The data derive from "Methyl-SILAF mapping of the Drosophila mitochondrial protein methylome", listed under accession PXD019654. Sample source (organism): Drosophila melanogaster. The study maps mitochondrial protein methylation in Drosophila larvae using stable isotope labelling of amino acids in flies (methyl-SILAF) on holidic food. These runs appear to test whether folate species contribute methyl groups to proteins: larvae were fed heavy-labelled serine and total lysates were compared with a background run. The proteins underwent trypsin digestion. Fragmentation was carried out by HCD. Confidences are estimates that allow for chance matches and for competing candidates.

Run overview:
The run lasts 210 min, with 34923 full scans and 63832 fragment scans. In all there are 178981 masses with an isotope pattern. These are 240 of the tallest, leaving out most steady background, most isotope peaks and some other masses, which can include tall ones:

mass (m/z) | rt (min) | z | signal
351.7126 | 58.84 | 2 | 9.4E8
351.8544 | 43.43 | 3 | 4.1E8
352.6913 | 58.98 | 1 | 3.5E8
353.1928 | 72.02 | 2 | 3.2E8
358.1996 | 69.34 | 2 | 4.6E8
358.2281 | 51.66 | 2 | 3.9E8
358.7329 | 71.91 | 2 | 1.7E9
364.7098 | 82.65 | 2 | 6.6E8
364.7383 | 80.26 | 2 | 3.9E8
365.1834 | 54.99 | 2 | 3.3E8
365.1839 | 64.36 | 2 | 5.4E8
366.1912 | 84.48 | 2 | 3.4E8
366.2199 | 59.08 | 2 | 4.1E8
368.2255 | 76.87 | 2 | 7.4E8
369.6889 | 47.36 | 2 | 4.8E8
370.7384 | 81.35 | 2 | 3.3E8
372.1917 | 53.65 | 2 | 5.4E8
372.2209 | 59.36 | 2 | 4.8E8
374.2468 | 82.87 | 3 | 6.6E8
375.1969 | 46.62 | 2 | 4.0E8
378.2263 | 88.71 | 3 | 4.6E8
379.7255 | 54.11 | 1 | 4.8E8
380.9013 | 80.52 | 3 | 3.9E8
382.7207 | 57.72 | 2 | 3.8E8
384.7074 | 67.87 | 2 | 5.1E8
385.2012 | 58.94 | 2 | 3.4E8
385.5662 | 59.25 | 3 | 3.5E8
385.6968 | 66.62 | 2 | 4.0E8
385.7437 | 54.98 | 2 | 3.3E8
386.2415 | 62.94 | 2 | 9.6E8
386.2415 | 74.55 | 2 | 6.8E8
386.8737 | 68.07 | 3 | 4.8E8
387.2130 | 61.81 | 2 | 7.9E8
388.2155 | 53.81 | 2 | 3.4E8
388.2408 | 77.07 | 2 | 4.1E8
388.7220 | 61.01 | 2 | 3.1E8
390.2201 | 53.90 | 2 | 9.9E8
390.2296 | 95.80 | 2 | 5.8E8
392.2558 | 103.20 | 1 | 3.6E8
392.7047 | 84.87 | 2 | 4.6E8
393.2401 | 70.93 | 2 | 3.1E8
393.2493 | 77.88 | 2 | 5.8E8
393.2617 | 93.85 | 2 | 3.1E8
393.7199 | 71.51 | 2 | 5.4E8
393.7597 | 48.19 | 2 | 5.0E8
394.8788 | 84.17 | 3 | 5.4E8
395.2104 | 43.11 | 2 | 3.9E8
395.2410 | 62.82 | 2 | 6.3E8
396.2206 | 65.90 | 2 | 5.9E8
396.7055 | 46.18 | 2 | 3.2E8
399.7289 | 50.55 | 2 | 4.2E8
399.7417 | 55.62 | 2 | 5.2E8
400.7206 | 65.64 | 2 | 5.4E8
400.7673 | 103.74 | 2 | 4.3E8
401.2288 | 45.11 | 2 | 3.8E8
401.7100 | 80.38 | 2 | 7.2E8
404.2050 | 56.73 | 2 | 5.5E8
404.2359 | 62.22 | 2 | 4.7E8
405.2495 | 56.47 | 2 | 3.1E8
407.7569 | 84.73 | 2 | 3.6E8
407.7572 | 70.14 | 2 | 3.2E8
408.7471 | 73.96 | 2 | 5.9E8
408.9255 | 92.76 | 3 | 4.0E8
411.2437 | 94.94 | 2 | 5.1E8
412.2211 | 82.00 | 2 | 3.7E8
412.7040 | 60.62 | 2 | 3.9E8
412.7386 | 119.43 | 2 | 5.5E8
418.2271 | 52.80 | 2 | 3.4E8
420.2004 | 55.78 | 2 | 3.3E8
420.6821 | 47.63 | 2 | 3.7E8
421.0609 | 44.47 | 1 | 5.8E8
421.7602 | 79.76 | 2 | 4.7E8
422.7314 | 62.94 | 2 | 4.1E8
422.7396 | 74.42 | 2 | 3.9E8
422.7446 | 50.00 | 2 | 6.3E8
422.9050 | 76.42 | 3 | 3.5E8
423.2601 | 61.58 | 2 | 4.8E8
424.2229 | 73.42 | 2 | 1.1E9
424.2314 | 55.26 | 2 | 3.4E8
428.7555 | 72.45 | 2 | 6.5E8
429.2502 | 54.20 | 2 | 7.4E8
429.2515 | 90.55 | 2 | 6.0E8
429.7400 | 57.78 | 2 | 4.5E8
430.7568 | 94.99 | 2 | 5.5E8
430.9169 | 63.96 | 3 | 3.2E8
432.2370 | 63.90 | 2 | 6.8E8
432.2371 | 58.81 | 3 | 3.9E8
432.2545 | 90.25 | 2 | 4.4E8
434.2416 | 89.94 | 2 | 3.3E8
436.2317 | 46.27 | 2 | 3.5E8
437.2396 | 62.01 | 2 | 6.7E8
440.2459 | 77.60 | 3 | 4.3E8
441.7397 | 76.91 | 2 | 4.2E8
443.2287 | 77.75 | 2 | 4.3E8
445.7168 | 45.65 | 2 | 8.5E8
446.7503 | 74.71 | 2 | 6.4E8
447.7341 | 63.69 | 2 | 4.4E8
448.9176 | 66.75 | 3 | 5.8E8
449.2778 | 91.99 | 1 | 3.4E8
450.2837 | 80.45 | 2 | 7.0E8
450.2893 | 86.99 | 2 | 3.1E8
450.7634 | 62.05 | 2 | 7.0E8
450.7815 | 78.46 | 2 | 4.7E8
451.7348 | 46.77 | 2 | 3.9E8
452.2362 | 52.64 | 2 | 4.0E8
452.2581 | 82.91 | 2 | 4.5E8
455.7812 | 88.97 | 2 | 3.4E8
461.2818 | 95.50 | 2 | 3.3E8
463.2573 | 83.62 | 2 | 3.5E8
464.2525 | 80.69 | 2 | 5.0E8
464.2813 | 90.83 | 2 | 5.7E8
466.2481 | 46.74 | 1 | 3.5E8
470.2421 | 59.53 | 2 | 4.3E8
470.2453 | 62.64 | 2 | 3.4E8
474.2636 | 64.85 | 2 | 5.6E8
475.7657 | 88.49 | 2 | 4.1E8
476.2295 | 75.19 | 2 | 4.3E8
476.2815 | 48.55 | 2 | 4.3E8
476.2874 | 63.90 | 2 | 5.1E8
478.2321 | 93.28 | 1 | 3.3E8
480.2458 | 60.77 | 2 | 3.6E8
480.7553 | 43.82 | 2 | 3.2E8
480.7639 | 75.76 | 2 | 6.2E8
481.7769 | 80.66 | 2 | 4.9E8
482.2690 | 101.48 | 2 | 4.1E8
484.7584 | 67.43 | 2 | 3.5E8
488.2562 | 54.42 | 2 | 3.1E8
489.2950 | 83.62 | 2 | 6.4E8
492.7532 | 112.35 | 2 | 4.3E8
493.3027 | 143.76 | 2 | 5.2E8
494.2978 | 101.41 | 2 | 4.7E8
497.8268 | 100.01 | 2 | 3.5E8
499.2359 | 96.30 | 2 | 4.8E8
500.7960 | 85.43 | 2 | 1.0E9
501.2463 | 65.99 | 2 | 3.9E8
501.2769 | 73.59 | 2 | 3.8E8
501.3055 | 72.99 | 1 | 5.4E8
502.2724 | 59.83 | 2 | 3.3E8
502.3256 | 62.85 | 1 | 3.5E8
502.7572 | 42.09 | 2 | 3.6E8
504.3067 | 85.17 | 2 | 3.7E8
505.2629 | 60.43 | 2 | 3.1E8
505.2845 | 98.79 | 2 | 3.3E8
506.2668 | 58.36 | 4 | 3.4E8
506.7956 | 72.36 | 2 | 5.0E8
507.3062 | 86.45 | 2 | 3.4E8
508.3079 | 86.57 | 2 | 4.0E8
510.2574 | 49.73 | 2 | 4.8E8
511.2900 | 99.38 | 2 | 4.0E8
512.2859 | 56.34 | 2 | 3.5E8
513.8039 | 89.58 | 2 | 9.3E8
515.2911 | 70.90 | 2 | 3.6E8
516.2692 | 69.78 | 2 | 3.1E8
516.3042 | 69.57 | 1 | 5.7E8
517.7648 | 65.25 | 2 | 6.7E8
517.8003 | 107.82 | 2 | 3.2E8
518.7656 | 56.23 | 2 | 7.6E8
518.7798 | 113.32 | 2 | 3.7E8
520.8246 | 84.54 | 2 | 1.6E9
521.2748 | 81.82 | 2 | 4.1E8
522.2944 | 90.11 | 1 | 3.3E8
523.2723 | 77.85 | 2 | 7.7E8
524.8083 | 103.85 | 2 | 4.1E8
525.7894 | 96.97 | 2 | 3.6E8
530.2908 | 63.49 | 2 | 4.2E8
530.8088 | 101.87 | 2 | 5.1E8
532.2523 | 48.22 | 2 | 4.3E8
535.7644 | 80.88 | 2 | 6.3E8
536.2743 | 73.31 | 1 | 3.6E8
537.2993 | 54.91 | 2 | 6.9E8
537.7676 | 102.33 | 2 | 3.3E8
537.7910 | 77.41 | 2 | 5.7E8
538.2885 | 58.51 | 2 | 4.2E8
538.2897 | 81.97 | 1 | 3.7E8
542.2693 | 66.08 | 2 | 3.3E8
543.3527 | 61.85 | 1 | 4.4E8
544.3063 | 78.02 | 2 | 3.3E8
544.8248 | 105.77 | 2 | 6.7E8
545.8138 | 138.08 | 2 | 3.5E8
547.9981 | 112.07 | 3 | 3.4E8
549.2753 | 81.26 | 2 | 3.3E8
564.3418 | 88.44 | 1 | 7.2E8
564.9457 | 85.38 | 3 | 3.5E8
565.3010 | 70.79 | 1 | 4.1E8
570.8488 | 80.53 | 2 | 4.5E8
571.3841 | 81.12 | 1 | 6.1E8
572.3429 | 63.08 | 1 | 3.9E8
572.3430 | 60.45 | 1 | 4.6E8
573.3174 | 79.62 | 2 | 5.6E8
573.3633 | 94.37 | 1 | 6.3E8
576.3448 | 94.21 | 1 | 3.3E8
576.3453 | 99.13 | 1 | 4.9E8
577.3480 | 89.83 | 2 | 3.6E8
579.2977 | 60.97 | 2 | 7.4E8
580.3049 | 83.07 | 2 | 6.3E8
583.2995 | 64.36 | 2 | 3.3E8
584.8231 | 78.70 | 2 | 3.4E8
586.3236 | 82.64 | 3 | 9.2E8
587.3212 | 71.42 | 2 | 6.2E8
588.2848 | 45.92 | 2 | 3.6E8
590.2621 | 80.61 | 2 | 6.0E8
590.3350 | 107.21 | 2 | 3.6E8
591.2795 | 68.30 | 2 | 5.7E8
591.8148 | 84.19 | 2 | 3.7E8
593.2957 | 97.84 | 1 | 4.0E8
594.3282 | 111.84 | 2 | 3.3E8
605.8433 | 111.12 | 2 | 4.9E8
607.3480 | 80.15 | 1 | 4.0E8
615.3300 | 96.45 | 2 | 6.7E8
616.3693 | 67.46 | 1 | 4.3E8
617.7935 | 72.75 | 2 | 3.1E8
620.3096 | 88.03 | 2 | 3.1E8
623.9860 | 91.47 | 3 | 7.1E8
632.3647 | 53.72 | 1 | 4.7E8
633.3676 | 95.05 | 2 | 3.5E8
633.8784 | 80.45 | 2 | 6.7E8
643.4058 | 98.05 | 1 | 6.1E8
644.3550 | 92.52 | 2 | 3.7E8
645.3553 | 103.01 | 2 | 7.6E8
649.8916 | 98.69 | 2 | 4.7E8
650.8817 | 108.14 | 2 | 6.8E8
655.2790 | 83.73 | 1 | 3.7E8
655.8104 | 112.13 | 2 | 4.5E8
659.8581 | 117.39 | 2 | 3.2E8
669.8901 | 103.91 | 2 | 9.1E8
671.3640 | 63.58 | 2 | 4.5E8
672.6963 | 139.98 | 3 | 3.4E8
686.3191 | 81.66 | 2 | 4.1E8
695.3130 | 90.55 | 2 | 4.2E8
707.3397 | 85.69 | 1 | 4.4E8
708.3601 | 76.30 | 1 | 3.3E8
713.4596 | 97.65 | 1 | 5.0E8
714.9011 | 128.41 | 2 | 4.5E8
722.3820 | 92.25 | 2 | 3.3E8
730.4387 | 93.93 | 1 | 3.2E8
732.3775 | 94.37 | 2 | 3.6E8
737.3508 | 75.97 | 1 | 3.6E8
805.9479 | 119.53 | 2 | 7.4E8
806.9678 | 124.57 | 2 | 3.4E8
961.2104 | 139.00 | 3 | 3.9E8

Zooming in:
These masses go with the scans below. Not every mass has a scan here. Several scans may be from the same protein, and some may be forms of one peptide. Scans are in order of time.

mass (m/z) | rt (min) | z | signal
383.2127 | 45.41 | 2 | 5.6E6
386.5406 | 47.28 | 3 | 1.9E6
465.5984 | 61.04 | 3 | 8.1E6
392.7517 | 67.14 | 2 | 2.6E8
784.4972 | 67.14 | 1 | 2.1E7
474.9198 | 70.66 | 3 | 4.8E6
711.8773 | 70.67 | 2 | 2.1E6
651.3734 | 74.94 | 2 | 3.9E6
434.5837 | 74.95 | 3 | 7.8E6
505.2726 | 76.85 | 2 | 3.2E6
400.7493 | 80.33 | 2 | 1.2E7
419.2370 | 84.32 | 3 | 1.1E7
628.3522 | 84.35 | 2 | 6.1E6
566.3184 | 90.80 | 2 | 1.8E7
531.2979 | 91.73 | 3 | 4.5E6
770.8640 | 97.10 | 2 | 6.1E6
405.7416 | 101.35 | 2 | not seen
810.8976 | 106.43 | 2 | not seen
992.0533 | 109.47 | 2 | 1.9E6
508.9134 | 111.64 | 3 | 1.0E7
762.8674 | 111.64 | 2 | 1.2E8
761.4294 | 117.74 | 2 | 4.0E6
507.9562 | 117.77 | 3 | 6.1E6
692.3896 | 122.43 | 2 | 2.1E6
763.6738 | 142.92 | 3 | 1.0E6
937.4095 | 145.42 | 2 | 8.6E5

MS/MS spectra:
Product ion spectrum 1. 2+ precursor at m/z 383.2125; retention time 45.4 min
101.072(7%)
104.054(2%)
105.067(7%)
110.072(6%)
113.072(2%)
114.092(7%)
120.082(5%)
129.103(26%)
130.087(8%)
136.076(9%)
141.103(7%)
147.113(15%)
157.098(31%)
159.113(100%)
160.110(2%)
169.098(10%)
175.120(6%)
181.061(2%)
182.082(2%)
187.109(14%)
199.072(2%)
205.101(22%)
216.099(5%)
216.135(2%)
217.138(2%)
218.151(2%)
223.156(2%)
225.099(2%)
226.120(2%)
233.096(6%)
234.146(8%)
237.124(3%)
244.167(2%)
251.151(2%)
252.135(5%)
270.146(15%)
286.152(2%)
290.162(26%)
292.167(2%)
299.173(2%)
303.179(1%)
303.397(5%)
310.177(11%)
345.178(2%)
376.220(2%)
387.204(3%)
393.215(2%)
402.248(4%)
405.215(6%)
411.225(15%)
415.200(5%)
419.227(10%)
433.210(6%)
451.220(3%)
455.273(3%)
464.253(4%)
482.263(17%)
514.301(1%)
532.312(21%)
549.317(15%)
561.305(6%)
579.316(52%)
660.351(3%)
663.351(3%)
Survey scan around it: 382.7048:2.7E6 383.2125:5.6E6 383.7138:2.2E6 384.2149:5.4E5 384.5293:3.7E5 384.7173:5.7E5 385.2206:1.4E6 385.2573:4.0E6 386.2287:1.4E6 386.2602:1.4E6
Top candidate: SVPATYK
ID confidence: fairly confident, 95%
Competing matches: -
From: Malic enzyme (Men, Q9NIW2)
Fragment ions: 159.11 [a2]; 579.32 [y5]; 129.10 [y1-H2O]; 290.16 [y5 2+]; 482.26 [y4]; 411.23 [y3]; 147.11 [y1]; 270.15 [int PAT]; 187.11 [b2]; 310.18 [y2]; 169.10 [b2-H2O]; 136.08 [imm Y]; 130.09 [y1-NH3]; 561.31 [y5-H2O]; 433.21 [int PATY]; 252.14 [int PAT-H2O]; 464.25 [y4-H2O]; 292.17 [y2-H2O]; 393.22 [y3-H2O]

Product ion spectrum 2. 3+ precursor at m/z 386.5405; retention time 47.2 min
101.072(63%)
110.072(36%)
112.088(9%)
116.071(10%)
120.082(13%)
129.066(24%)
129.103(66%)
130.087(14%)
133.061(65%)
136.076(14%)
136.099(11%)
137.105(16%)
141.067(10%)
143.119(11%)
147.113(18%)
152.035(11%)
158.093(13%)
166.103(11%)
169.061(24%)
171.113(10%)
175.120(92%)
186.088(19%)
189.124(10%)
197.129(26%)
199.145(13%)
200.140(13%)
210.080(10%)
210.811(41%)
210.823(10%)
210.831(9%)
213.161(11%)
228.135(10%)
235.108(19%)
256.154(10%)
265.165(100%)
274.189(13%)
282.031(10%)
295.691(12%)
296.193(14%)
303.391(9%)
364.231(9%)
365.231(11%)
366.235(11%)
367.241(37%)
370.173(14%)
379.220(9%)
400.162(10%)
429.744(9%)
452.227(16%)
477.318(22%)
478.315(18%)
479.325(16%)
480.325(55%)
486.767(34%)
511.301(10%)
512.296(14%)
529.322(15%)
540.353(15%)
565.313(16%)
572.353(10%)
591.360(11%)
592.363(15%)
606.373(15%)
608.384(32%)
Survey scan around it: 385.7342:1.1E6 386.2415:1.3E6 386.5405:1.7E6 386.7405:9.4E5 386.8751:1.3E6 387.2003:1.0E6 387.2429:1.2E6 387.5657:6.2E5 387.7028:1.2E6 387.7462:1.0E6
Top candidate: GQNTLDPTRR
ID confidence: confident, 99%
Competing matches: -
From: GH17516p (Dmel\CG8768, Q8T0N5)
Fragment ions: 265.17 [y4 2+]; 175.12 [y1]; 101.07 [imm Q]; 486.77 [y8 2+]; 169.06 [b2-NH3]; 186.09 [b2]; 529.32 [y4]; 512.30 [y4-NH3]; 158.09 [a2]; 379.22 [y6 2+]; 112.09 [imm R-NH3]; 429.74 [y7 2+]

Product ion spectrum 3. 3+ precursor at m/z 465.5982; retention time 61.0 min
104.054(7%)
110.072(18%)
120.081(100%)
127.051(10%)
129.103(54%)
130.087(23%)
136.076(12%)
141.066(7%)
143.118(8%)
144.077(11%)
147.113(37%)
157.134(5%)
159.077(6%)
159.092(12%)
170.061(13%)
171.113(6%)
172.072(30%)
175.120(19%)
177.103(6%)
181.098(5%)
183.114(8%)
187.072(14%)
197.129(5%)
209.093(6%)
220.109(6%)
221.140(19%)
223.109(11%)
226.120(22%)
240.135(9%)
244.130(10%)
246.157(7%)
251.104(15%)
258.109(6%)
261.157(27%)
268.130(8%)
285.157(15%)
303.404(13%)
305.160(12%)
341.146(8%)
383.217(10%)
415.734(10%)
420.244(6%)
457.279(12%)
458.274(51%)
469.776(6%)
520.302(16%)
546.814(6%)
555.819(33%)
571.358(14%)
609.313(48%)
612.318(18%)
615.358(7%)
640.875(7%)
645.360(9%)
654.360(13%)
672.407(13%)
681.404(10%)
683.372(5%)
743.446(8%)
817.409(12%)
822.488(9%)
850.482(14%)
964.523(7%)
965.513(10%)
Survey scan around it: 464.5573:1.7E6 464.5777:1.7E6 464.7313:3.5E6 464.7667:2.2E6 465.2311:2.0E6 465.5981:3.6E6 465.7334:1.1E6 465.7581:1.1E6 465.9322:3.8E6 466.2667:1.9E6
Top candidate: NGLATVRPEPVNK
ID confidence: confident, 99%
Competing matches: -
From: Malic enzyme (Men, Q9NIW2)
Fragment ions: 129.10 [y1-H2O]; 147.11 [y1]; 555.82 [y10 2+]; 172.07 [b2]; 261.16 [y2]; 130.09 [y1-NH3]; 520.30 [y9 2+]; 285.16 [b3]; 457.28 [y4]; 144.08 [a2]; 244.13 [y2-NH3]; 268.13 [b3-NH3]; 640.88 [y12 2+]; 469.78 [y8 2+]; 546.81 [y10-H2O 2+]; 420.24 [y7 2+]; 683.37 [y6]

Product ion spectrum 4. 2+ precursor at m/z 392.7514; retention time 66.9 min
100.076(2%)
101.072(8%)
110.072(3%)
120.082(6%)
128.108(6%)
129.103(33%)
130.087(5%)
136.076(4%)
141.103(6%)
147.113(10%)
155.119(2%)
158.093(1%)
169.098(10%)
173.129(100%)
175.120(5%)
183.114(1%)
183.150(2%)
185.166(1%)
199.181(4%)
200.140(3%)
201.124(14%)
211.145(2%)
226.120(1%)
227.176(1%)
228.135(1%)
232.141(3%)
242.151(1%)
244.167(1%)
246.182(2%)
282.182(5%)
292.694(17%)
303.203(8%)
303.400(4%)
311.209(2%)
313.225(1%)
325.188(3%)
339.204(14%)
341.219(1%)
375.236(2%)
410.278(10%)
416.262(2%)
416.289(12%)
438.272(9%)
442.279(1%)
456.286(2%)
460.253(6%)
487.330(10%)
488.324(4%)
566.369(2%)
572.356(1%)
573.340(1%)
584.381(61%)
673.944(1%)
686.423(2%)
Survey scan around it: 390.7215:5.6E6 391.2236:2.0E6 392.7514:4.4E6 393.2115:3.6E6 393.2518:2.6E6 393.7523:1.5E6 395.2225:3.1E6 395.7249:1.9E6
Top candidate: TVPALGVK
ID confidence: confident, 99%
Competing matches: -
From: Cytochrome c oxidase subunit 2 (mt:CoII, P00408)
Fragment ions: 173.13 [a2]; 584.38 [y6]; 129.10 [y1-H2O]; 292.69 [y6 2+]; 201.12 [b2]; 339.20 [int PALG]; 416.29 [y4]; 487.33 [y5]; 147.11 [y1]; 169.10 [int PA]; 438.27 [int PALGV]; 303.20 [y3]; 141.10 [int PA-CO]; 130.09 [y1-NH3]; 282.18 [int PAL]; 246.18 [y2]; 242.15 [int ALG]; 341.22 [int ALGV]; 183.11 [b2-H2O]; 244.17 [y5 2+]

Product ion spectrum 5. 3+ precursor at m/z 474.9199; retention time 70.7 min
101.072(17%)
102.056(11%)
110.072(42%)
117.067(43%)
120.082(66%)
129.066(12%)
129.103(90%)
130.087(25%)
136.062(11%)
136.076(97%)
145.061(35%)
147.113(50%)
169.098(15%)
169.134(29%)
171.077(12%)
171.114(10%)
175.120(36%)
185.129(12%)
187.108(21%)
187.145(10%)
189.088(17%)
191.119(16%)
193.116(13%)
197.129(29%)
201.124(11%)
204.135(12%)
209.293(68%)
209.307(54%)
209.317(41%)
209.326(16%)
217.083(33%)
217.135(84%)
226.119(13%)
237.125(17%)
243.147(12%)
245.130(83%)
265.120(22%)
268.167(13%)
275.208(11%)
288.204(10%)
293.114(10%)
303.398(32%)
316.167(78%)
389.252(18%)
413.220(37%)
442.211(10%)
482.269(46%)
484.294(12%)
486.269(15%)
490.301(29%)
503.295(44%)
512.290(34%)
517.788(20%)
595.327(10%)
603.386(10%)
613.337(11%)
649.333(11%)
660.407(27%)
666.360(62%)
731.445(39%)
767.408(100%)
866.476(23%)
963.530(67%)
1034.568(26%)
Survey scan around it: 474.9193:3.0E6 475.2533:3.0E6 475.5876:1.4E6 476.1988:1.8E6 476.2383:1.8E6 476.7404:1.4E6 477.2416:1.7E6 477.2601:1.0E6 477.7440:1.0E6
Top candidate: GSPFAPVTYNNKK
ID confidence: confident, 99%
Competing matches: -
From: Malic enzyme (Men, Q9NIW2)
Fragment ions: 767.41 [y6]; 136.08 [imm Y]; 129.10 [y1-H2O]; 316.17 [int PFA]; 963.53 [y8]; 120.08 [imm F]; 666.36 [y5]; 147.11 [y1]; 482.27 [y8 2+]; 503.30 [y4]; 117.07 [a2]; 413.22 [int PFAP]; 145.06 [b2]; 512.29 [int PFAPV]; 1034.57 [y9]; 130.09 [y1-NH3]; 866.48 [y7]; 517.79 [y9 2+]; 389.25 [y3]; 486.27 [y4-NH3]; 268.17 [int APV]; 613.34 [int PFAPVT]; 649.33 [y5-NH3]; 275.21 [y2]; 442.21 [b5-H2O]

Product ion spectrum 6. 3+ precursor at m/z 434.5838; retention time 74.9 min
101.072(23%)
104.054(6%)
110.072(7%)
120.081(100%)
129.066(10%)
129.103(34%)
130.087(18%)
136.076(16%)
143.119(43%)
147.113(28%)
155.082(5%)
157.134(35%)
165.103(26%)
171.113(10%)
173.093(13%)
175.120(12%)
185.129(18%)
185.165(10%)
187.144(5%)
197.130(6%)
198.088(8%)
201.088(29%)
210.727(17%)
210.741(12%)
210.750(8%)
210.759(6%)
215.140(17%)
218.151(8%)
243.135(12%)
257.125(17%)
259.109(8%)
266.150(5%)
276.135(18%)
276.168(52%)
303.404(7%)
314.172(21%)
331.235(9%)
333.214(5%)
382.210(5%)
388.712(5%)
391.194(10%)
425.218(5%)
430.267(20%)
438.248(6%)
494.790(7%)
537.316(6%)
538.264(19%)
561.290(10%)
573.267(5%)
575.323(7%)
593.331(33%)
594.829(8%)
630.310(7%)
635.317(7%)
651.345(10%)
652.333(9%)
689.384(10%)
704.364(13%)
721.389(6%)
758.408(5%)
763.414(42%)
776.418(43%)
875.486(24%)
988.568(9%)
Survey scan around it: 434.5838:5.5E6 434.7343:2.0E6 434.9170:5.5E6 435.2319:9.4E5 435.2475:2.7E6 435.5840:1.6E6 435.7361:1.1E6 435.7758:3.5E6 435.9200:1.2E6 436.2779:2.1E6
Top candidate: LAELVSKDDLAK
ID confidence: confident, 99%
Competing matches: -
From: Malic enzyme (Men, Q9NIW2)
Fragment ions: 776.42 [y7]; 157.13 [a2]; 129.10 [y1-H2O]; 147.11 [y1]; 875.49 [y8]; 314.17 [b3]; 185.13 [b2]; 130.09 [y1-NH3]; 561.29 [y5]; 689.38 [y6]; 331.24 [y3]; 988.57 [y9]; 594.83 [y11 2+]; 218.15 [y2]; 494.79 [y9 2+]; 438.25 [y8 2+]; 388.71 [y7 2+]; 758.41 [y7-H2O]

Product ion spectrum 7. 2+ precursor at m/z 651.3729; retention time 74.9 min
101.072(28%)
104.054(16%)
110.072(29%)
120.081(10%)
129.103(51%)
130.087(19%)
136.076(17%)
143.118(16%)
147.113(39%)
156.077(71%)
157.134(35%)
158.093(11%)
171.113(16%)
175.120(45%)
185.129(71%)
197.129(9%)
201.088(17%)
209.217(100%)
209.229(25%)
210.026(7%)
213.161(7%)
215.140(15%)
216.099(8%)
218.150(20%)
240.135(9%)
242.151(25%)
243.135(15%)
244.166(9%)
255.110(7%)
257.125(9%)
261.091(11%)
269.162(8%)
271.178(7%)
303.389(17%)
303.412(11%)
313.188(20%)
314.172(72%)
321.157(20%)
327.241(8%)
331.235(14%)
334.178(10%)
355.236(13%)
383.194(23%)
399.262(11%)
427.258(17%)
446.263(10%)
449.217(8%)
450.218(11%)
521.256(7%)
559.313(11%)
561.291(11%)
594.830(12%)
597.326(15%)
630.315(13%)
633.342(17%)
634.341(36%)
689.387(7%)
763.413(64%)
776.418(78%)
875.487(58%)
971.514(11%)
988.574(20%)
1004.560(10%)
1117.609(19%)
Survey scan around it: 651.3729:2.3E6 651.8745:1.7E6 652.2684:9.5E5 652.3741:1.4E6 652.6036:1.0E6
Same neutral mass as scan 6, in a different charge state and at about the same time. The peaks in common include that scan's y2, y3, y5, y6, y7, y8, y9 and y11 2+.
Top candidate: LAELVSKDDLAK
ID confidence: confident, 99%
Competing matches: -
From: Malic enzyme (Men, Q9NIW2)
Fragment ions: 776.42 [y7]; 314.17 [b3]; 185.13 [b2]; 875.49 [y8]; 129.10 [y1-H2O]; 147.11 [y1]; 157.13 [a2]; 988.57 [y9]; 218.15 [y2]; 130.09 [y1-NH3]; 1117.61 [y10]; 427.26 [b4]; 331.24 [y3]; 594.83 [y11 2+]; 399.26 [a4]; 559.31 [y10 2+]; 561.29 [y5]; 971.51 [b9]; 446.26 [y4]; 689.39 [y6]

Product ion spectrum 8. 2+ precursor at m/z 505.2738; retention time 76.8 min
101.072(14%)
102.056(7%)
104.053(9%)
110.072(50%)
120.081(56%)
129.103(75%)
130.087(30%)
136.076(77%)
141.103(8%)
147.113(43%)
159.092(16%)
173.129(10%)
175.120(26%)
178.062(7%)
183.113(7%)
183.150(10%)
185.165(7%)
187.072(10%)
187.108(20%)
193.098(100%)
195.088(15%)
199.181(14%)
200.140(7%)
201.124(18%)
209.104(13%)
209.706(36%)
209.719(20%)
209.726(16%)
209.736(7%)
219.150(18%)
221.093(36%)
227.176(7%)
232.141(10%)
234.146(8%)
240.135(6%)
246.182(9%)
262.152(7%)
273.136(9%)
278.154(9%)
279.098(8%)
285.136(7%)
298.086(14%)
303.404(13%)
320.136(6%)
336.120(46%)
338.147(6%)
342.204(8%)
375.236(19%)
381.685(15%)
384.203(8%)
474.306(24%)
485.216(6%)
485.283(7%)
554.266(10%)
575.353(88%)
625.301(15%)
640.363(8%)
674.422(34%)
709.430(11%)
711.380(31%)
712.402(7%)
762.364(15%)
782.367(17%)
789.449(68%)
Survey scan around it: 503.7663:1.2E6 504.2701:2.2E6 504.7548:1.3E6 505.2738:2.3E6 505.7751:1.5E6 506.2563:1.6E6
Top candidate: GYDVTVISR
ID confidence: confident, 99%
Competing matches: -
From: GH17516p (Dmel\CG8768, Q8T0N5)
Fragment ions: 193.10 [a2]; 575.35 [y5]; 136.08 [imm Y]; 789.45 [y7]; 336.12 [b3]; 221.09 [b2]; 674.42 [y6]; 175.12 [y1]; 474.31 [y4]; 375.24 [y3]; 262.15 [y2]
Another precursor seems to contribute: VFHAEFMK, charge 2, m/z 504.75; its peaks: 147.11 [y1]; 278.15 [y2]; 384.20 [b3]; 554.27 [y4]; 625.30 [y5]; 762.36 [y6]

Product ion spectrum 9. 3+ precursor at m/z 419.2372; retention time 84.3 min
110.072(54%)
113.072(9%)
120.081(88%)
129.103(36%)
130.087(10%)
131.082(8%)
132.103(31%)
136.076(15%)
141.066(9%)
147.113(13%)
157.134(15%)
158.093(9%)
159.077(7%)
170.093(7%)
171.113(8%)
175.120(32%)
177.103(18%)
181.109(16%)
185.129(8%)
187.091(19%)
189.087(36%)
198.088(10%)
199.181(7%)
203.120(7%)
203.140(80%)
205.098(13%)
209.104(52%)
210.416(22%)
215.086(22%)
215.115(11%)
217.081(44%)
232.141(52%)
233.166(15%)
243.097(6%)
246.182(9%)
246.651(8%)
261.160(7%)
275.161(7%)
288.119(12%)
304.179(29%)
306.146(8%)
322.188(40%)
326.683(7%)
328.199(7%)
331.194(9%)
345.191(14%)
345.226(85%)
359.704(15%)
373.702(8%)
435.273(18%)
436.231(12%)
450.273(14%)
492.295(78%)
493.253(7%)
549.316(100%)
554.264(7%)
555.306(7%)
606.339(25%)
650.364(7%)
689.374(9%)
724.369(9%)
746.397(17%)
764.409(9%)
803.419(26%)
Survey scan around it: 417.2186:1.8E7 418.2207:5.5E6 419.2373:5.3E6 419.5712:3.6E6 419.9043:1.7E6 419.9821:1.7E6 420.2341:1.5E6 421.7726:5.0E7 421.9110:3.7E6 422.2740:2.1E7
Top candidate: HALIGGGTGFIGR
ID confidence: confident, 99%
Competing matches: -
From: GH17516p (Dmel\CG8768, Q8T0N5)
Fragment ions: 549.32 [b6]; 120.08 [imm F]; 345.23 [y3]; 492.30 [b5]; 110.07 [imm H]; 232.14 [y2]; 209.10 [b2]; 322.19 [b3]; 175.12 [y1]; 304.18 [b3-H2O]; 803.42 [y9-H2O]; 606.34 [b7]; 435.27 [b4]; 177.10 [int GF-CO]; 746.40 [b9-H2O]; 181.11 [a2]; 157.13 [int AL-CO]; 233.17 [int FI-CO]; 345.19 [b8-H2O 2+]; 205.10 [int GF]; 215.12 [y2-NH3]; 764.41 [b9]; 158.09 [y1-NH3]; 689.37 [b8-H2O]; 141.07 [int GT-H2O]; 246.65 [b5 2+]; 185.13 [int AL]; 171.11 [int IG]; 306.15 [int TGF]; 373.70 [b9-H2O 2+]; 131.08 [int GT-CO]; 650.36 [y6]; 275.16 [b6 2+]; 328.20 [y3-NH3]; 261.16 [int FI]; 159.08 [int GT]

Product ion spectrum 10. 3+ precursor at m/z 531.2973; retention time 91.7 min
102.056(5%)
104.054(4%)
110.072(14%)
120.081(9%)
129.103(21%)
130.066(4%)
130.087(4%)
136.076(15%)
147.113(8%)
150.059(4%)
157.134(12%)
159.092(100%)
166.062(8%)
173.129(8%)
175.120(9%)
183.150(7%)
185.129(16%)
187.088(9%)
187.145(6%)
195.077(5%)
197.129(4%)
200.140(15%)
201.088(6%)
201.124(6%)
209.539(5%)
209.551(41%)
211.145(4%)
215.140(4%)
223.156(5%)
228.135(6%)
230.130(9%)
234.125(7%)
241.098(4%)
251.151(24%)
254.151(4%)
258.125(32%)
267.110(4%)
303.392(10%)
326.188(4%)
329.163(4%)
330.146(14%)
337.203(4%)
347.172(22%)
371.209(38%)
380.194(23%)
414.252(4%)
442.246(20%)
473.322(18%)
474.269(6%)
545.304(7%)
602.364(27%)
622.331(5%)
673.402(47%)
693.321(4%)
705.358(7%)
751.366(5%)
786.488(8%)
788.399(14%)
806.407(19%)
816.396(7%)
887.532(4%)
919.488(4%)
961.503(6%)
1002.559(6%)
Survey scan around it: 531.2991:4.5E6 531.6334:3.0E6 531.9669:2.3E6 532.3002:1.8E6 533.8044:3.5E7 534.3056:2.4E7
Top candidate: LHEPIDTLAEAVRK
ID confidence: fairly confident, 90%
Competing matches: -
From: Malic enzyme (Men, Q9NIW2)
Fragment ions: 673.40 [y6]; 602.36 [y5]; 251.15 [b2]; 380.19 [b3]; 129.10 [y1-H2O]; 806.41 [b7]; 473.32 [y4]; 788.40 [b7-H2O]; 110.07 [imm H]; 147.11 [y1]; 786.49 [y7]; 705.36 [b6]; 1002.56 [y9]; 102.06 [imm E]; 223.16 [a2]; 887.53 [y8]; 130.09 [y1-NH3]; 337.20 [y6 2+]; 919.49 [b8]

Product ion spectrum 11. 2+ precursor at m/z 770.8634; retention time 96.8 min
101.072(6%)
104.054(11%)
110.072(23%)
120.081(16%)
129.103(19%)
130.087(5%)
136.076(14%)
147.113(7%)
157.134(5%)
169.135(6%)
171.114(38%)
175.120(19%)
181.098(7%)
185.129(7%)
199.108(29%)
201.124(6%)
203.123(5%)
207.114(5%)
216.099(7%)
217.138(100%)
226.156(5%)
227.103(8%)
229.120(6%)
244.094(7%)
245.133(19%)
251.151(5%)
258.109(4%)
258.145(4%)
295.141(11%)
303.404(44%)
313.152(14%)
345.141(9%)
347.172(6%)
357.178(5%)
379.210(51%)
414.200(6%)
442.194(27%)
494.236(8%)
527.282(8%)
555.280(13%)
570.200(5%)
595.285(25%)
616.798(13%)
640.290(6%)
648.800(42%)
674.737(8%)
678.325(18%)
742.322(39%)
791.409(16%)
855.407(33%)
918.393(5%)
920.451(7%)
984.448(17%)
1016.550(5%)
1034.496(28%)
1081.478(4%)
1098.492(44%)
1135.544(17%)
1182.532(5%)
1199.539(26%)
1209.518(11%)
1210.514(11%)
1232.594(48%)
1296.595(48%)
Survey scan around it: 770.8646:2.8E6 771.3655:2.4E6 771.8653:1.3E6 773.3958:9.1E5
Top candidate: MIPTNELM(ox)TDGFR
ID confidence: confident, 99%
Competing matches: -
From: Cytochrome c oxidase subunit 2 (mt:CoII, P00408)
Fragment ions: 217.14 [a2]; 379.21 [y3]; 1296.60 [y11]; 1232.59 [y11-CH4SO]; 1098.49 [y9]; 648.80 [y11 2+]; 742.32 [y6]; 171.11 [int PT-CO]; 855.41 [y7]; 199.11 [int PT]; 1034.50 [y9-CH4SO]; 442.19 [int PTNE]; 1199.54 [y10]; 595.29 [y5]; 175.12 [y1]; 245.13 [b2]; 678.33 [y6-CH4SO]; 984.45 [y8]; 1135.54 [y10-CH4SO]; 120.08 [imm F]; 791.41 [y7-CH4SO]; 313.15 [int PTN]; 616.80 [y11-CH4SO 2+]; 555.28 [int PTNEL]; 104.05 [imm M]; 295.14 [int PTN-H2O]; 345.14 [int TNE]; 494.24 [y4]; 216.10 [int TN]; 181.10 [int PT-H2O]; 920.45 [y8-CH4SO]; 244.09 [int NE]; 640.29 [y11-NH3 2+]; 357.18 [int NEL]

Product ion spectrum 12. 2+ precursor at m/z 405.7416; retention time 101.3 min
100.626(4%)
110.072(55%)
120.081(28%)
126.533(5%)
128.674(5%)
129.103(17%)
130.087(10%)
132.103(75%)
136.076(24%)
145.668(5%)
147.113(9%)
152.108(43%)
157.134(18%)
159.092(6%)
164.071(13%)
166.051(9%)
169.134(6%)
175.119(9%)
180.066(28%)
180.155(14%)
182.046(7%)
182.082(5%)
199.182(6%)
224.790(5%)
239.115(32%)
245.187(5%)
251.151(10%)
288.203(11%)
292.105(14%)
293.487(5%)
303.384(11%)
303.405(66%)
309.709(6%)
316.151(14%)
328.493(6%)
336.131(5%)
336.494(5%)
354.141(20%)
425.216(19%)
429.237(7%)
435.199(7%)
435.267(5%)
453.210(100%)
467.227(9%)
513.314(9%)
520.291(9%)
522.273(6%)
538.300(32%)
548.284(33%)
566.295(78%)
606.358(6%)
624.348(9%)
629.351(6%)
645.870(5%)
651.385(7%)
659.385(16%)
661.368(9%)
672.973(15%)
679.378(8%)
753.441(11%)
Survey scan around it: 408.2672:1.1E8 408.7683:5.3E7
Top candidate: HTDVLIL
ID confidence: fairly confident, 95%
Competing matches: -
From: Large ribosomal subunit protein mL66 (mRpS18A, Q8IGA1)
Fragment ions: 453.21 [b4]; 566.30 [b5]; 132.10 [y1]; 110.07 [imm H]; 548.28 [b5-H2O]; 538.30 [a5]; 239.12 [b2]; 354.14 [b3]; 425.22 [a4]; 316.15 [int TDV]; 661.37 [b6-H2O]; 679.38 [b6]; 435.20 [b4-H2O]; 429.24 [int TDVL]; 651.39 [a6]; 245.19 [y2]; 336.13 [b3-H2O]

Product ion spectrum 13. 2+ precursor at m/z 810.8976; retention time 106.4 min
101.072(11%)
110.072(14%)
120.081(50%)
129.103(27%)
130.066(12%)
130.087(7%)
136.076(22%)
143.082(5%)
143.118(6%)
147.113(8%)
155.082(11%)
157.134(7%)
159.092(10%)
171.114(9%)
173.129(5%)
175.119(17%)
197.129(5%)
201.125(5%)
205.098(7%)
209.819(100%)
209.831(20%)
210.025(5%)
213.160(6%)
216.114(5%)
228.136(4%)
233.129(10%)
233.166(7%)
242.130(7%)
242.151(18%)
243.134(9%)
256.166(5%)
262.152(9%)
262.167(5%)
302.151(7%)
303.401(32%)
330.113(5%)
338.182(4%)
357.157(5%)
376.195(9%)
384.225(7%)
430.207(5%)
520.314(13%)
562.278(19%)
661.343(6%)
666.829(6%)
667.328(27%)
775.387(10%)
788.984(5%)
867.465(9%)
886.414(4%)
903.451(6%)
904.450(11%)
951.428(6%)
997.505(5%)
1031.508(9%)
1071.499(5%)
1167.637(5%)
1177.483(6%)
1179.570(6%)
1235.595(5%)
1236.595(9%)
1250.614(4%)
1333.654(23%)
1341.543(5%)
Top candidate: WTPGFQQNVWNSR with an M+1 precursor
ID confidence: confident, 99%
Competing matches: -
From: GH17516p (Dmel\CG8768, Q8T0N5)
Fragment ions: 120.08 [imm F]; 667.33 [y11 2+ iso1]; 562.28 [y4]; 175.12 [y1]; 101.07 [imm Q]; 904.45 [y7 iso1]; 775.39 [y6]; 159.09 [imm W]; 262.15 [y2]; 1236.60 [y10 iso1]; 1031.51 [y8]; 376.20 [y3]; 302.15 [int PGF]; 666.83 [y11 2+]; 903.45 [y7]; 661.34 [y5]; 1235.60 [y10]; 430.21 [int PGFQ]; 886.41 [y7-NH3]

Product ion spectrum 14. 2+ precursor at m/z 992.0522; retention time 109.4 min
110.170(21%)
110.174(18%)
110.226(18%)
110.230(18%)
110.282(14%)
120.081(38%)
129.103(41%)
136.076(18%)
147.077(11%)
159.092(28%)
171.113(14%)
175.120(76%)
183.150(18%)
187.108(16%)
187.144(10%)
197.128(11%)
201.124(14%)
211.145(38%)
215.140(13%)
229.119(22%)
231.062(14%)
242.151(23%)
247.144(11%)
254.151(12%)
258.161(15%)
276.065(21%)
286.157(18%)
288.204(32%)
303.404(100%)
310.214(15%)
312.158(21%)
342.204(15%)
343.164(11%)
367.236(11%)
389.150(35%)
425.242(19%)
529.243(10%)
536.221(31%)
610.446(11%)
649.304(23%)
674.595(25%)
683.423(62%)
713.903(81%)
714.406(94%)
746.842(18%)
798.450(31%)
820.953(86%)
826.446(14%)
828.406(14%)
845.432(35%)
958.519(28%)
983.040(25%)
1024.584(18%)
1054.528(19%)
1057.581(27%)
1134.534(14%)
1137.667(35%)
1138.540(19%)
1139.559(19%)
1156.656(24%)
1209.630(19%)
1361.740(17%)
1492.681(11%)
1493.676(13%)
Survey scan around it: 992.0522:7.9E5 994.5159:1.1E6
Top candidate: LLDVDNRVVLPMNSQIR with an M+1 precursor
ID confidence: confident, 99%
Competing matches: -
From: Cytochrome c oxidase subunit 2 (mt:CoII, P00408)
Fragment ions: 714.41 [y12 2+ iso1]; 820.95 [y14 2+]; 713.90 [y12 2+]; 175.12 [y1]; 1137.67 [b10]; 845.43 [y7]; 288.20 [y2]; 798.45 [a7]; 958.52 [y8]; 1057.58 [y9]; 983.04 [parent-NH3 2+]; 1156.66 [y10]; 1024.58 [b9]; 342.20 [b3]; 310.21 [int VLP]; 826.45 [b7]; 828.41 [y7-NH3]

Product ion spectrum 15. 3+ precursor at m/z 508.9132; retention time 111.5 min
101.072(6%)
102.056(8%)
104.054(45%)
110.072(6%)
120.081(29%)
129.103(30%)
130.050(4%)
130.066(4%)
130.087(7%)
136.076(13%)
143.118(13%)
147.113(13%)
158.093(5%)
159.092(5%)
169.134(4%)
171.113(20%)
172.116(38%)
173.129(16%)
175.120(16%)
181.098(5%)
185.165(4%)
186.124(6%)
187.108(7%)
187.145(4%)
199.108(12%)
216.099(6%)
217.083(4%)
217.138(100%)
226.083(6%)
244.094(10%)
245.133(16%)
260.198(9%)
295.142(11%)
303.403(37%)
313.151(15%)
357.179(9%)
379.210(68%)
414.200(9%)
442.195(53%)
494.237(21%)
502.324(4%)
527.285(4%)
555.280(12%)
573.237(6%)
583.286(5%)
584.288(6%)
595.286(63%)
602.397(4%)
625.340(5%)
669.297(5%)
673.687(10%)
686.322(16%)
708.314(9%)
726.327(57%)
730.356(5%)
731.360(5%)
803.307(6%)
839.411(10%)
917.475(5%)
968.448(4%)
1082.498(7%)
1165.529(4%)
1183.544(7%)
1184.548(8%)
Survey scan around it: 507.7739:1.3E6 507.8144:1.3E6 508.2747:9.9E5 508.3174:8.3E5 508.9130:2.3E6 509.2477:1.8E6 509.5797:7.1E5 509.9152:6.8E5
Relative to scan 11, the neutral mass is about 15.99 Da lighter. The peaks in common include that scan's b2, y1, y3, y4 and y5. Shifted by that mass: that scan's y6 to 726.33, y7 to 839.41, y8 to 968.45, y9 to 1082.50, y10 to 1183.54.
Top candidate: MIPTNELMTDGFR
ID confidence: confident, 99%
Competing matches: -
From: Cytochrome c oxidase subunit 2 (mt:CoII, P00408)
Fragment ions: 217.14 [a2]; 379.21 [y3]; 595.29 [y5]; 726.33 [y6]; 442.20 [int PTNE]; 104.05 [imm M]; 120.08 [imm F]; 494.24 [y4]; 171.11 [int PT-CO]; 686.32 [b6]; 245.13 [b2]; 175.12 [y1]; 313.15 [int PTN]; 199.11 [int PT]; 555.28 [int PTNEL]; 295.14 [int PTN-H2O]; 839.41 [y7]; 244.09 [int NE]; 708.31 [y6-H2O]; 357.18 [int NEL]; 102.06 [imm E]; 1184.55 [y10 iso1]; 1183.54 [y10]; 1082.50 [y9]; 226.08 [int NE-H2O]; 216.10 [int TN]; 181.10 [int PT-H2O]; 669.30 [b6-NH3]; 158.09 [y1-NH3]; 1165.53 [y10-H2O]; 217.08 [int TD]; 968.45 [y8]

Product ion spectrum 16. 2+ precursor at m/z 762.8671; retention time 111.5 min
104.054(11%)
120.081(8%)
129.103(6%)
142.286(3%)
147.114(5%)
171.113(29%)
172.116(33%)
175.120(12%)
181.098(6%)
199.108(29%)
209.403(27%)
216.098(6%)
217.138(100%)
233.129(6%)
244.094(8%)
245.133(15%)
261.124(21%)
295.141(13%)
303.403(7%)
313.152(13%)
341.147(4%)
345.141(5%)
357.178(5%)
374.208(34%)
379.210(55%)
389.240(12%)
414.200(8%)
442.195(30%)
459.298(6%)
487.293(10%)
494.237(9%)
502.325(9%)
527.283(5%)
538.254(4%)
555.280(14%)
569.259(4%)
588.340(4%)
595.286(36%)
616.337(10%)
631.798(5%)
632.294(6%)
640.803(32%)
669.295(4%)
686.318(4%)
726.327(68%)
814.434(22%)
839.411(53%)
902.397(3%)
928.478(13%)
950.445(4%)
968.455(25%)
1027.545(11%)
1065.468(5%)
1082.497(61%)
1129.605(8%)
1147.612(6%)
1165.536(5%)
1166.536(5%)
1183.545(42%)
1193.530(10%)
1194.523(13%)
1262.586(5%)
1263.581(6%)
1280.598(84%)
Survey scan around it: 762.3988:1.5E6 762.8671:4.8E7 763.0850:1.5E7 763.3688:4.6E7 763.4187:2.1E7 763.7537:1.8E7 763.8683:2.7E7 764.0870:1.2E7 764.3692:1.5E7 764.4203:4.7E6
Same neutral mass as scan 15, at another charge and at about the same time. Recurring here: that scan's y3, y4, y5, y6, y7, y8, y9 and y10.
Top candidate: MIPTNELMTDGFR
ID confidence: confident, 99%
Competing matches: -
From: Cytochrome c oxidase subunit 2 (mt:CoII, P00408)
Fragment ions: 217.14 [a2]; 1280.60 [y11]; 726.33 [y6]; 1082.50 [y9]; 379.21 [y3]; 839.41 [y7]; 1183.55 [y10]; 595.29 [y5]; 640.80 [y11 2+]; 442.20 [int PTNE]; 171.11 [int PT-CO]; 199.11 [int PT]; 968.46 [y8]; 245.13 [b2]; 555.28 [int PTNEL]; 295.14 [int PTN-H2O]; 313.15 [int PTN]; 175.12 [y1]; 104.05 [imm M]; 494.24 [y4]; 244.09 [int NE]; 120.08 [imm F]; 181.10 [int PT-H2O]; 216.10 [int TN]; 1263.58 [y11-NH3]; 632.29 [y11-NH3 2+]; 357.18 [int NEL]; 1166.54 [y10-H2O iso1]; 1262.59 [y11-H2O]; 1065.47 [y9-NH3]; 631.80 [y11-H2O 2+]; 1165.54 [y10-H2O]; 345.14 [int TNE]; 686.32 [b6]; 669.30 [b6-NH3]; 950.45 [y8-H2O]

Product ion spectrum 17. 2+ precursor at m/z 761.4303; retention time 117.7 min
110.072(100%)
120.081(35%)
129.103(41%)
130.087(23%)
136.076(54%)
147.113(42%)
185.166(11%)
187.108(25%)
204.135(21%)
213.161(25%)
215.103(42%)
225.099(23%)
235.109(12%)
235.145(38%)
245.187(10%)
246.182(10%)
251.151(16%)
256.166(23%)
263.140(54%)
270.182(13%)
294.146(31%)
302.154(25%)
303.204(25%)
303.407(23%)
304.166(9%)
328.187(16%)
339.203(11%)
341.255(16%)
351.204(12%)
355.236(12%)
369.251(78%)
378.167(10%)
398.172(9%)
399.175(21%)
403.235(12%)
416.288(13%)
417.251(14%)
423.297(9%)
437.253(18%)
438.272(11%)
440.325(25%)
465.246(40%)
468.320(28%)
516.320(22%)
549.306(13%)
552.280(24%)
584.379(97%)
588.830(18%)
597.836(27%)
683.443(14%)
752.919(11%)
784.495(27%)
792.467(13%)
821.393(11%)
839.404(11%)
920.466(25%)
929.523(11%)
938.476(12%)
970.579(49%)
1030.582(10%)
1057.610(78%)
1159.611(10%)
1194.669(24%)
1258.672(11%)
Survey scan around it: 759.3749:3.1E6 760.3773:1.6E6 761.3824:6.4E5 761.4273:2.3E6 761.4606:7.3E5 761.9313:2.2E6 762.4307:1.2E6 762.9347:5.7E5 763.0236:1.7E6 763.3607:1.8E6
Against scan 4, the neutral mass is about 737.36 Da heavier. The peaks in common include scan 4's y1, y2, y3, y4 and y6. Moved by the same mass: that scan's b2 to 938.48 (b8 here).
Top candidate: DVIHSWTVPALGVK
ID confidence: confident, 99%
Competing matches: -
From: Cytochrome c oxidase subunit 2 (mt:CoII, P00408)
Fragment ions: 110.07 [imm H]; 584.38 [y6]; 1057.61 [y10]; 970.58 [y9]; 147.11 [y1]; 215.10 [b2]; 129.10 [y1-H2O]; 465.25 [b4]; 597.84 [y11 2+]; 784.50 [y8]; 303.20 [y3]; 920.47 [b8-H2O]; 187.11 [a2]; 213.16 [int VI]; 1194.67 [y11]; 552.28 [b5]; 225.10 [int HS]; 130.09 [y1-NH3]; 588.83 [y11-H2O 2+]; 437.25 [a4]; 328.19 [b3]; 251.15 [int IH]; 683.44 [y7]; 416.29 [y4]; 270.18 [int LGV]; 938.48 [b8]; 821.39 [b7-H2O]; 185.17 [int VI-CO]; 839.40 [b7]; 1258.67 [b12-H2O]; 339.20 [int PALG]; 438.27 [int PALGV]; 752.92 [parent-NH3 2+]; 246.18 [y2]

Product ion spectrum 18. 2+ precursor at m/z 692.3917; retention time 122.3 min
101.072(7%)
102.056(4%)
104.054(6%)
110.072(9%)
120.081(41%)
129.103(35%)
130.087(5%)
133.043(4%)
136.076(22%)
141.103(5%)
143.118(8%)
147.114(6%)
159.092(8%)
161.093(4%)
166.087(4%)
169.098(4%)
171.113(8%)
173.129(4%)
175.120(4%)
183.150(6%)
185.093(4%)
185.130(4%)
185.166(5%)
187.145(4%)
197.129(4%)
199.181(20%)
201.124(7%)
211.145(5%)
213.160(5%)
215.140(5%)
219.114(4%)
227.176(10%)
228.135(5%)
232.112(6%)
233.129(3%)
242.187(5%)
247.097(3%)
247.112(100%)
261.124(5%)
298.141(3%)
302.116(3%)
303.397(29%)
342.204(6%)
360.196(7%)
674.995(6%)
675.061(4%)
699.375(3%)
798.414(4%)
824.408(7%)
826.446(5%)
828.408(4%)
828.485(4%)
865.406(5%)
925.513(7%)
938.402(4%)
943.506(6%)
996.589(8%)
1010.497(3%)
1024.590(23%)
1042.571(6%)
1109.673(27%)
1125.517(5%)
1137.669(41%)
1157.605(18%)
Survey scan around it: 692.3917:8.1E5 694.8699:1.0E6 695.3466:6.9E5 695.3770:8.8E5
Top candidate: LLDVDNRVVLPM
ID confidence: confident, 99%
Competing matches: -
From: Cytochrome c oxidase subunit 2 (mt:CoII, P00408)
Fragment ions: 247.11 [y2]; 1137.67 [b10]; 1109.67 [a10]; 1024.59 [b9]; 199.18 [a2]; 1157.61 [y10]; 227.18 [b2]; 996.59 [a9]; 360.20 [y3]; 925.51 [b8]; 943.51 [y8]; 342.20 [b3]; 1042.57 [y9]; 104.05 [imm M]; 183.15 [int LP-CO]; 185.17 [int VL-CO]; 213.16 [int VL]; 211.15 [int LP]; 826.45 [b7]; 828.49 [y7]

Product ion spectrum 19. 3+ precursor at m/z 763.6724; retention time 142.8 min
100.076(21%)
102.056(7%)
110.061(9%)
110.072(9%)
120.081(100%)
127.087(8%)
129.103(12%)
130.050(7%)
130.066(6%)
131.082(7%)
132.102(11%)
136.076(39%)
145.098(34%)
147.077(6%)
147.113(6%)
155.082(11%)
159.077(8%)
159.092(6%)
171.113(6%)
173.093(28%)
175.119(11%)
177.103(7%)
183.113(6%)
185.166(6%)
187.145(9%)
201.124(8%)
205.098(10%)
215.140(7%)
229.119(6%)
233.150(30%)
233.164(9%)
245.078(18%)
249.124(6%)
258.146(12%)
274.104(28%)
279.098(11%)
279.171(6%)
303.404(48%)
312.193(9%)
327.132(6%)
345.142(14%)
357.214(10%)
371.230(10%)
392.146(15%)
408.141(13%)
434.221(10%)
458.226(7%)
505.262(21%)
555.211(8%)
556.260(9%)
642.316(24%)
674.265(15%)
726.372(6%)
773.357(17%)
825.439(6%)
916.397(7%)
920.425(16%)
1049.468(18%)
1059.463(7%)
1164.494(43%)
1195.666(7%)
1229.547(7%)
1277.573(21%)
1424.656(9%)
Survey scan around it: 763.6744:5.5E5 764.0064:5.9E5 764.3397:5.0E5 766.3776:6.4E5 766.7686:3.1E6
Top candidate: ATGDLYDEFIDEFMHAC(cam)VR
ID confidence: confident, 99%
Competing matches: -
From: Malic enzyme (Men, Q9NIW2)
Fragment ions: 120.08 [imm F]; 1164.49 [y9]; 136.08 [imm Y]; 145.10 [a2]; 274.10 [int TGD]; 173.09 [b2]; 642.32 [y5]; 1277.57 [y10]; 505.26 [y4]; 245.08 [int DE]; 1049.47 [y8]; 773.36 [y6]; 920.43 [y7]; 392.15 [int DEF]; 345.14 [b4]; 408.14 [int YDE]; 155.08 [b2-H2O]; 175.12 [y1]; 279.10 [int YD]; 434.22 [y3]; 110.07 [imm H]; 1424.66 [y11]; 159.08 [int TG]; 201.12 [int DL-CO]; 555.21 [int YDEF]; 458.23 [b5]; 916.40 [y14 2+]; 102.06 [imm E]; 131.08 [int TG-CO]; 229.12 [int DL]; 327.13 [b4-H2O]

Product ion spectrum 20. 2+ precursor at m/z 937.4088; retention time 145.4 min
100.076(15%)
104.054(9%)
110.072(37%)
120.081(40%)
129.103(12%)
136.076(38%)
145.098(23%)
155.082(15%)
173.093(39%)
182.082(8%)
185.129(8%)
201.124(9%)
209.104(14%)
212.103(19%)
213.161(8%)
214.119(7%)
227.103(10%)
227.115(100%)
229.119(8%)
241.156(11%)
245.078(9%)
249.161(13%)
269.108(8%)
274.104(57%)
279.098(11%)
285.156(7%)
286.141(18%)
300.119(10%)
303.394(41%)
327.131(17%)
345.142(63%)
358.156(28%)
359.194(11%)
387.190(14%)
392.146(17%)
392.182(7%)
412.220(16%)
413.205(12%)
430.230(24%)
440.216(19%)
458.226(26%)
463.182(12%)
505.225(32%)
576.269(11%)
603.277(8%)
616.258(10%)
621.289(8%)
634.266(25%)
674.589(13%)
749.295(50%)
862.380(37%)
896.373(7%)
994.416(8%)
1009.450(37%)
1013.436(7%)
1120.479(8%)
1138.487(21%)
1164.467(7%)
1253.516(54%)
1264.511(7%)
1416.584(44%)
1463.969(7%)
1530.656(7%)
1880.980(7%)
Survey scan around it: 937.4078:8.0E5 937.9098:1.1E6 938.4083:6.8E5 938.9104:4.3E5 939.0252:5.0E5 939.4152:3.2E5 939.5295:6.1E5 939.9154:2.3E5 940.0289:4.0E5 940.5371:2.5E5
Compared with scan 19, the neutral mass is about 415.19 Da lighter. The peaks in common include scan 19's b2, b4 and b5. Moved by the same mass: that scan's y6 to 358.16 (y3 here), y7 to 505.23 (y4 here), y8 to 634.27 (y5 here), y9 to 749.30 (y6 here), y10 to 862.38 (y7 here).
Top candidate: ATGDLYDEFIDEFMHA
ID confidence: confident, 99%
Competing matches: -
From: Malic enzyme (Men, Q9NIW2)
Fragment ions: 227.12 [y2]; 345.14 [b4]; 274.10 [int TGD]; 1253.52 [y10]; 749.30 [y6]; 1416.58 [y11]; 120.08 [imm F]; 173.09 [b2]; 136.08 [imm Y]; 110.07 [imm H]; 1009.45 [y8]; 862.38 [y7]; 505.23 [y4]; 358.16 [y3]; 458.23 [b5]; 634.27 [y5]; 430.23 [a5]; 145.10 [a2]; 1138.49 [y9]; 212.10 [b3-H2O]; 440.22 [b5-H2O]; 286.14 [int GDL]; 327.13 [b4-H2O]; 392.15 [int DEF]; 155.08 [b2-H2O]; 209.10 [y2-H2O]; 387.19 [int TGDL]; 279.10 [int YD]; 616.26 [y5-H2O]; 245.08 [int DE]; 104.05 [imm M]; 201.12 [int DL-CO]; 229.12 [int DL]; 621.29 [b6]; 269.11 [int MH]; 1120.48 [y9-H2O]; 994.42 [b9-H2O]; 603.28 [b6-H2O]; 392.18 [int DLY]

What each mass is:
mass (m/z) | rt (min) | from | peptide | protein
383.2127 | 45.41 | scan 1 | SVPATYK | Men
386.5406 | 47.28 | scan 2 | GQNTLDPTRR | GH17516p (Q8T0N5)
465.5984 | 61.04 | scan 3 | NGLATVRPEPVNK | Men
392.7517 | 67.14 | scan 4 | TVPALGVK | mt:CoII
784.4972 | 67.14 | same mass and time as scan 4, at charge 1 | TVPALGVK | mt:CoII
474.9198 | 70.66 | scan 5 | GSPFAPVTYNNKK | Men
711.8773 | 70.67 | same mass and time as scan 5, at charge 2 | GSPFAPVTYNNKK | Men
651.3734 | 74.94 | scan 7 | LAELVSKDDLAK | Men
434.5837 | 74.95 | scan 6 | LAELVSKDDLAK | Men
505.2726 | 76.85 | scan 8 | GYDVTVISR | GH17516p (Q8T0N5)
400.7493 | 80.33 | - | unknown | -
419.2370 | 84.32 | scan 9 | HALIGGGTGFIGR | GH17516p (Q8T0N5)
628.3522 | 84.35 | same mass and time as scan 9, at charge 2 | HALIGGGTGFIGR | GH17516p (Q8T0N5)
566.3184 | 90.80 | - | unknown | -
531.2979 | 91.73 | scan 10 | LHEPIDTLAEAVRK | Men
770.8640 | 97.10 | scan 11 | MIPTNELM(ox)TDGFR | mt:CoII
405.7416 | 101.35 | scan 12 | HTDVLIL | mRpS18A
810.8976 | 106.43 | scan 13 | WTPGFQQNVWNSR with an M+1 precursor | GH17516p (Q8T0N5)
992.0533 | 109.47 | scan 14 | LLDVDNRVVLPMNSQIR with an M+1 precursor | mt:CoII
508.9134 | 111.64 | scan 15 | MIPTNELMTDGFR | mt:CoII
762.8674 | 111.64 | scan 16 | MIPTNELMTDGFR | mt:CoII
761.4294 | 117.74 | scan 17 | DVIHSWTVPALGVK | mt:CoII
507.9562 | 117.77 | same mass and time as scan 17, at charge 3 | DVIHSWTVPALGVK | mt:CoII
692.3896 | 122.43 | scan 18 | LLDVDNRVVLPM | mt:CoII
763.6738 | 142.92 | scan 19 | ATGDLYDEFIDEFMHAC(cam)VR | Men
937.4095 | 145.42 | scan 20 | ATGDLYDEFIDEFMHA | Men

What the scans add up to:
- Scans 1, 3, 5, 6, 7, 10, 19 and 20: 7 peptides of Malic enzyme (Men, Q9NIW2). These scans cover residues 419-437, 562-575, 638-650, 689-700, 728-740 and 756-762 of its 763 residues.
- Scans 2, 8, 9 and 13: 4 peptides of GH17516p (Dmel\CG8768, Q8T0N5). These scans cover residues 9-21, 31-39 and 68-90 of its 302 residues.
- Scans 4, 11, 14, 15, 16, 17 and 18: 5 peptides of Cytochrome c oxidase subunit 2 (mt:CoII, P00408). These scans cover residues 122-151 and 158-171 of its 228 residues.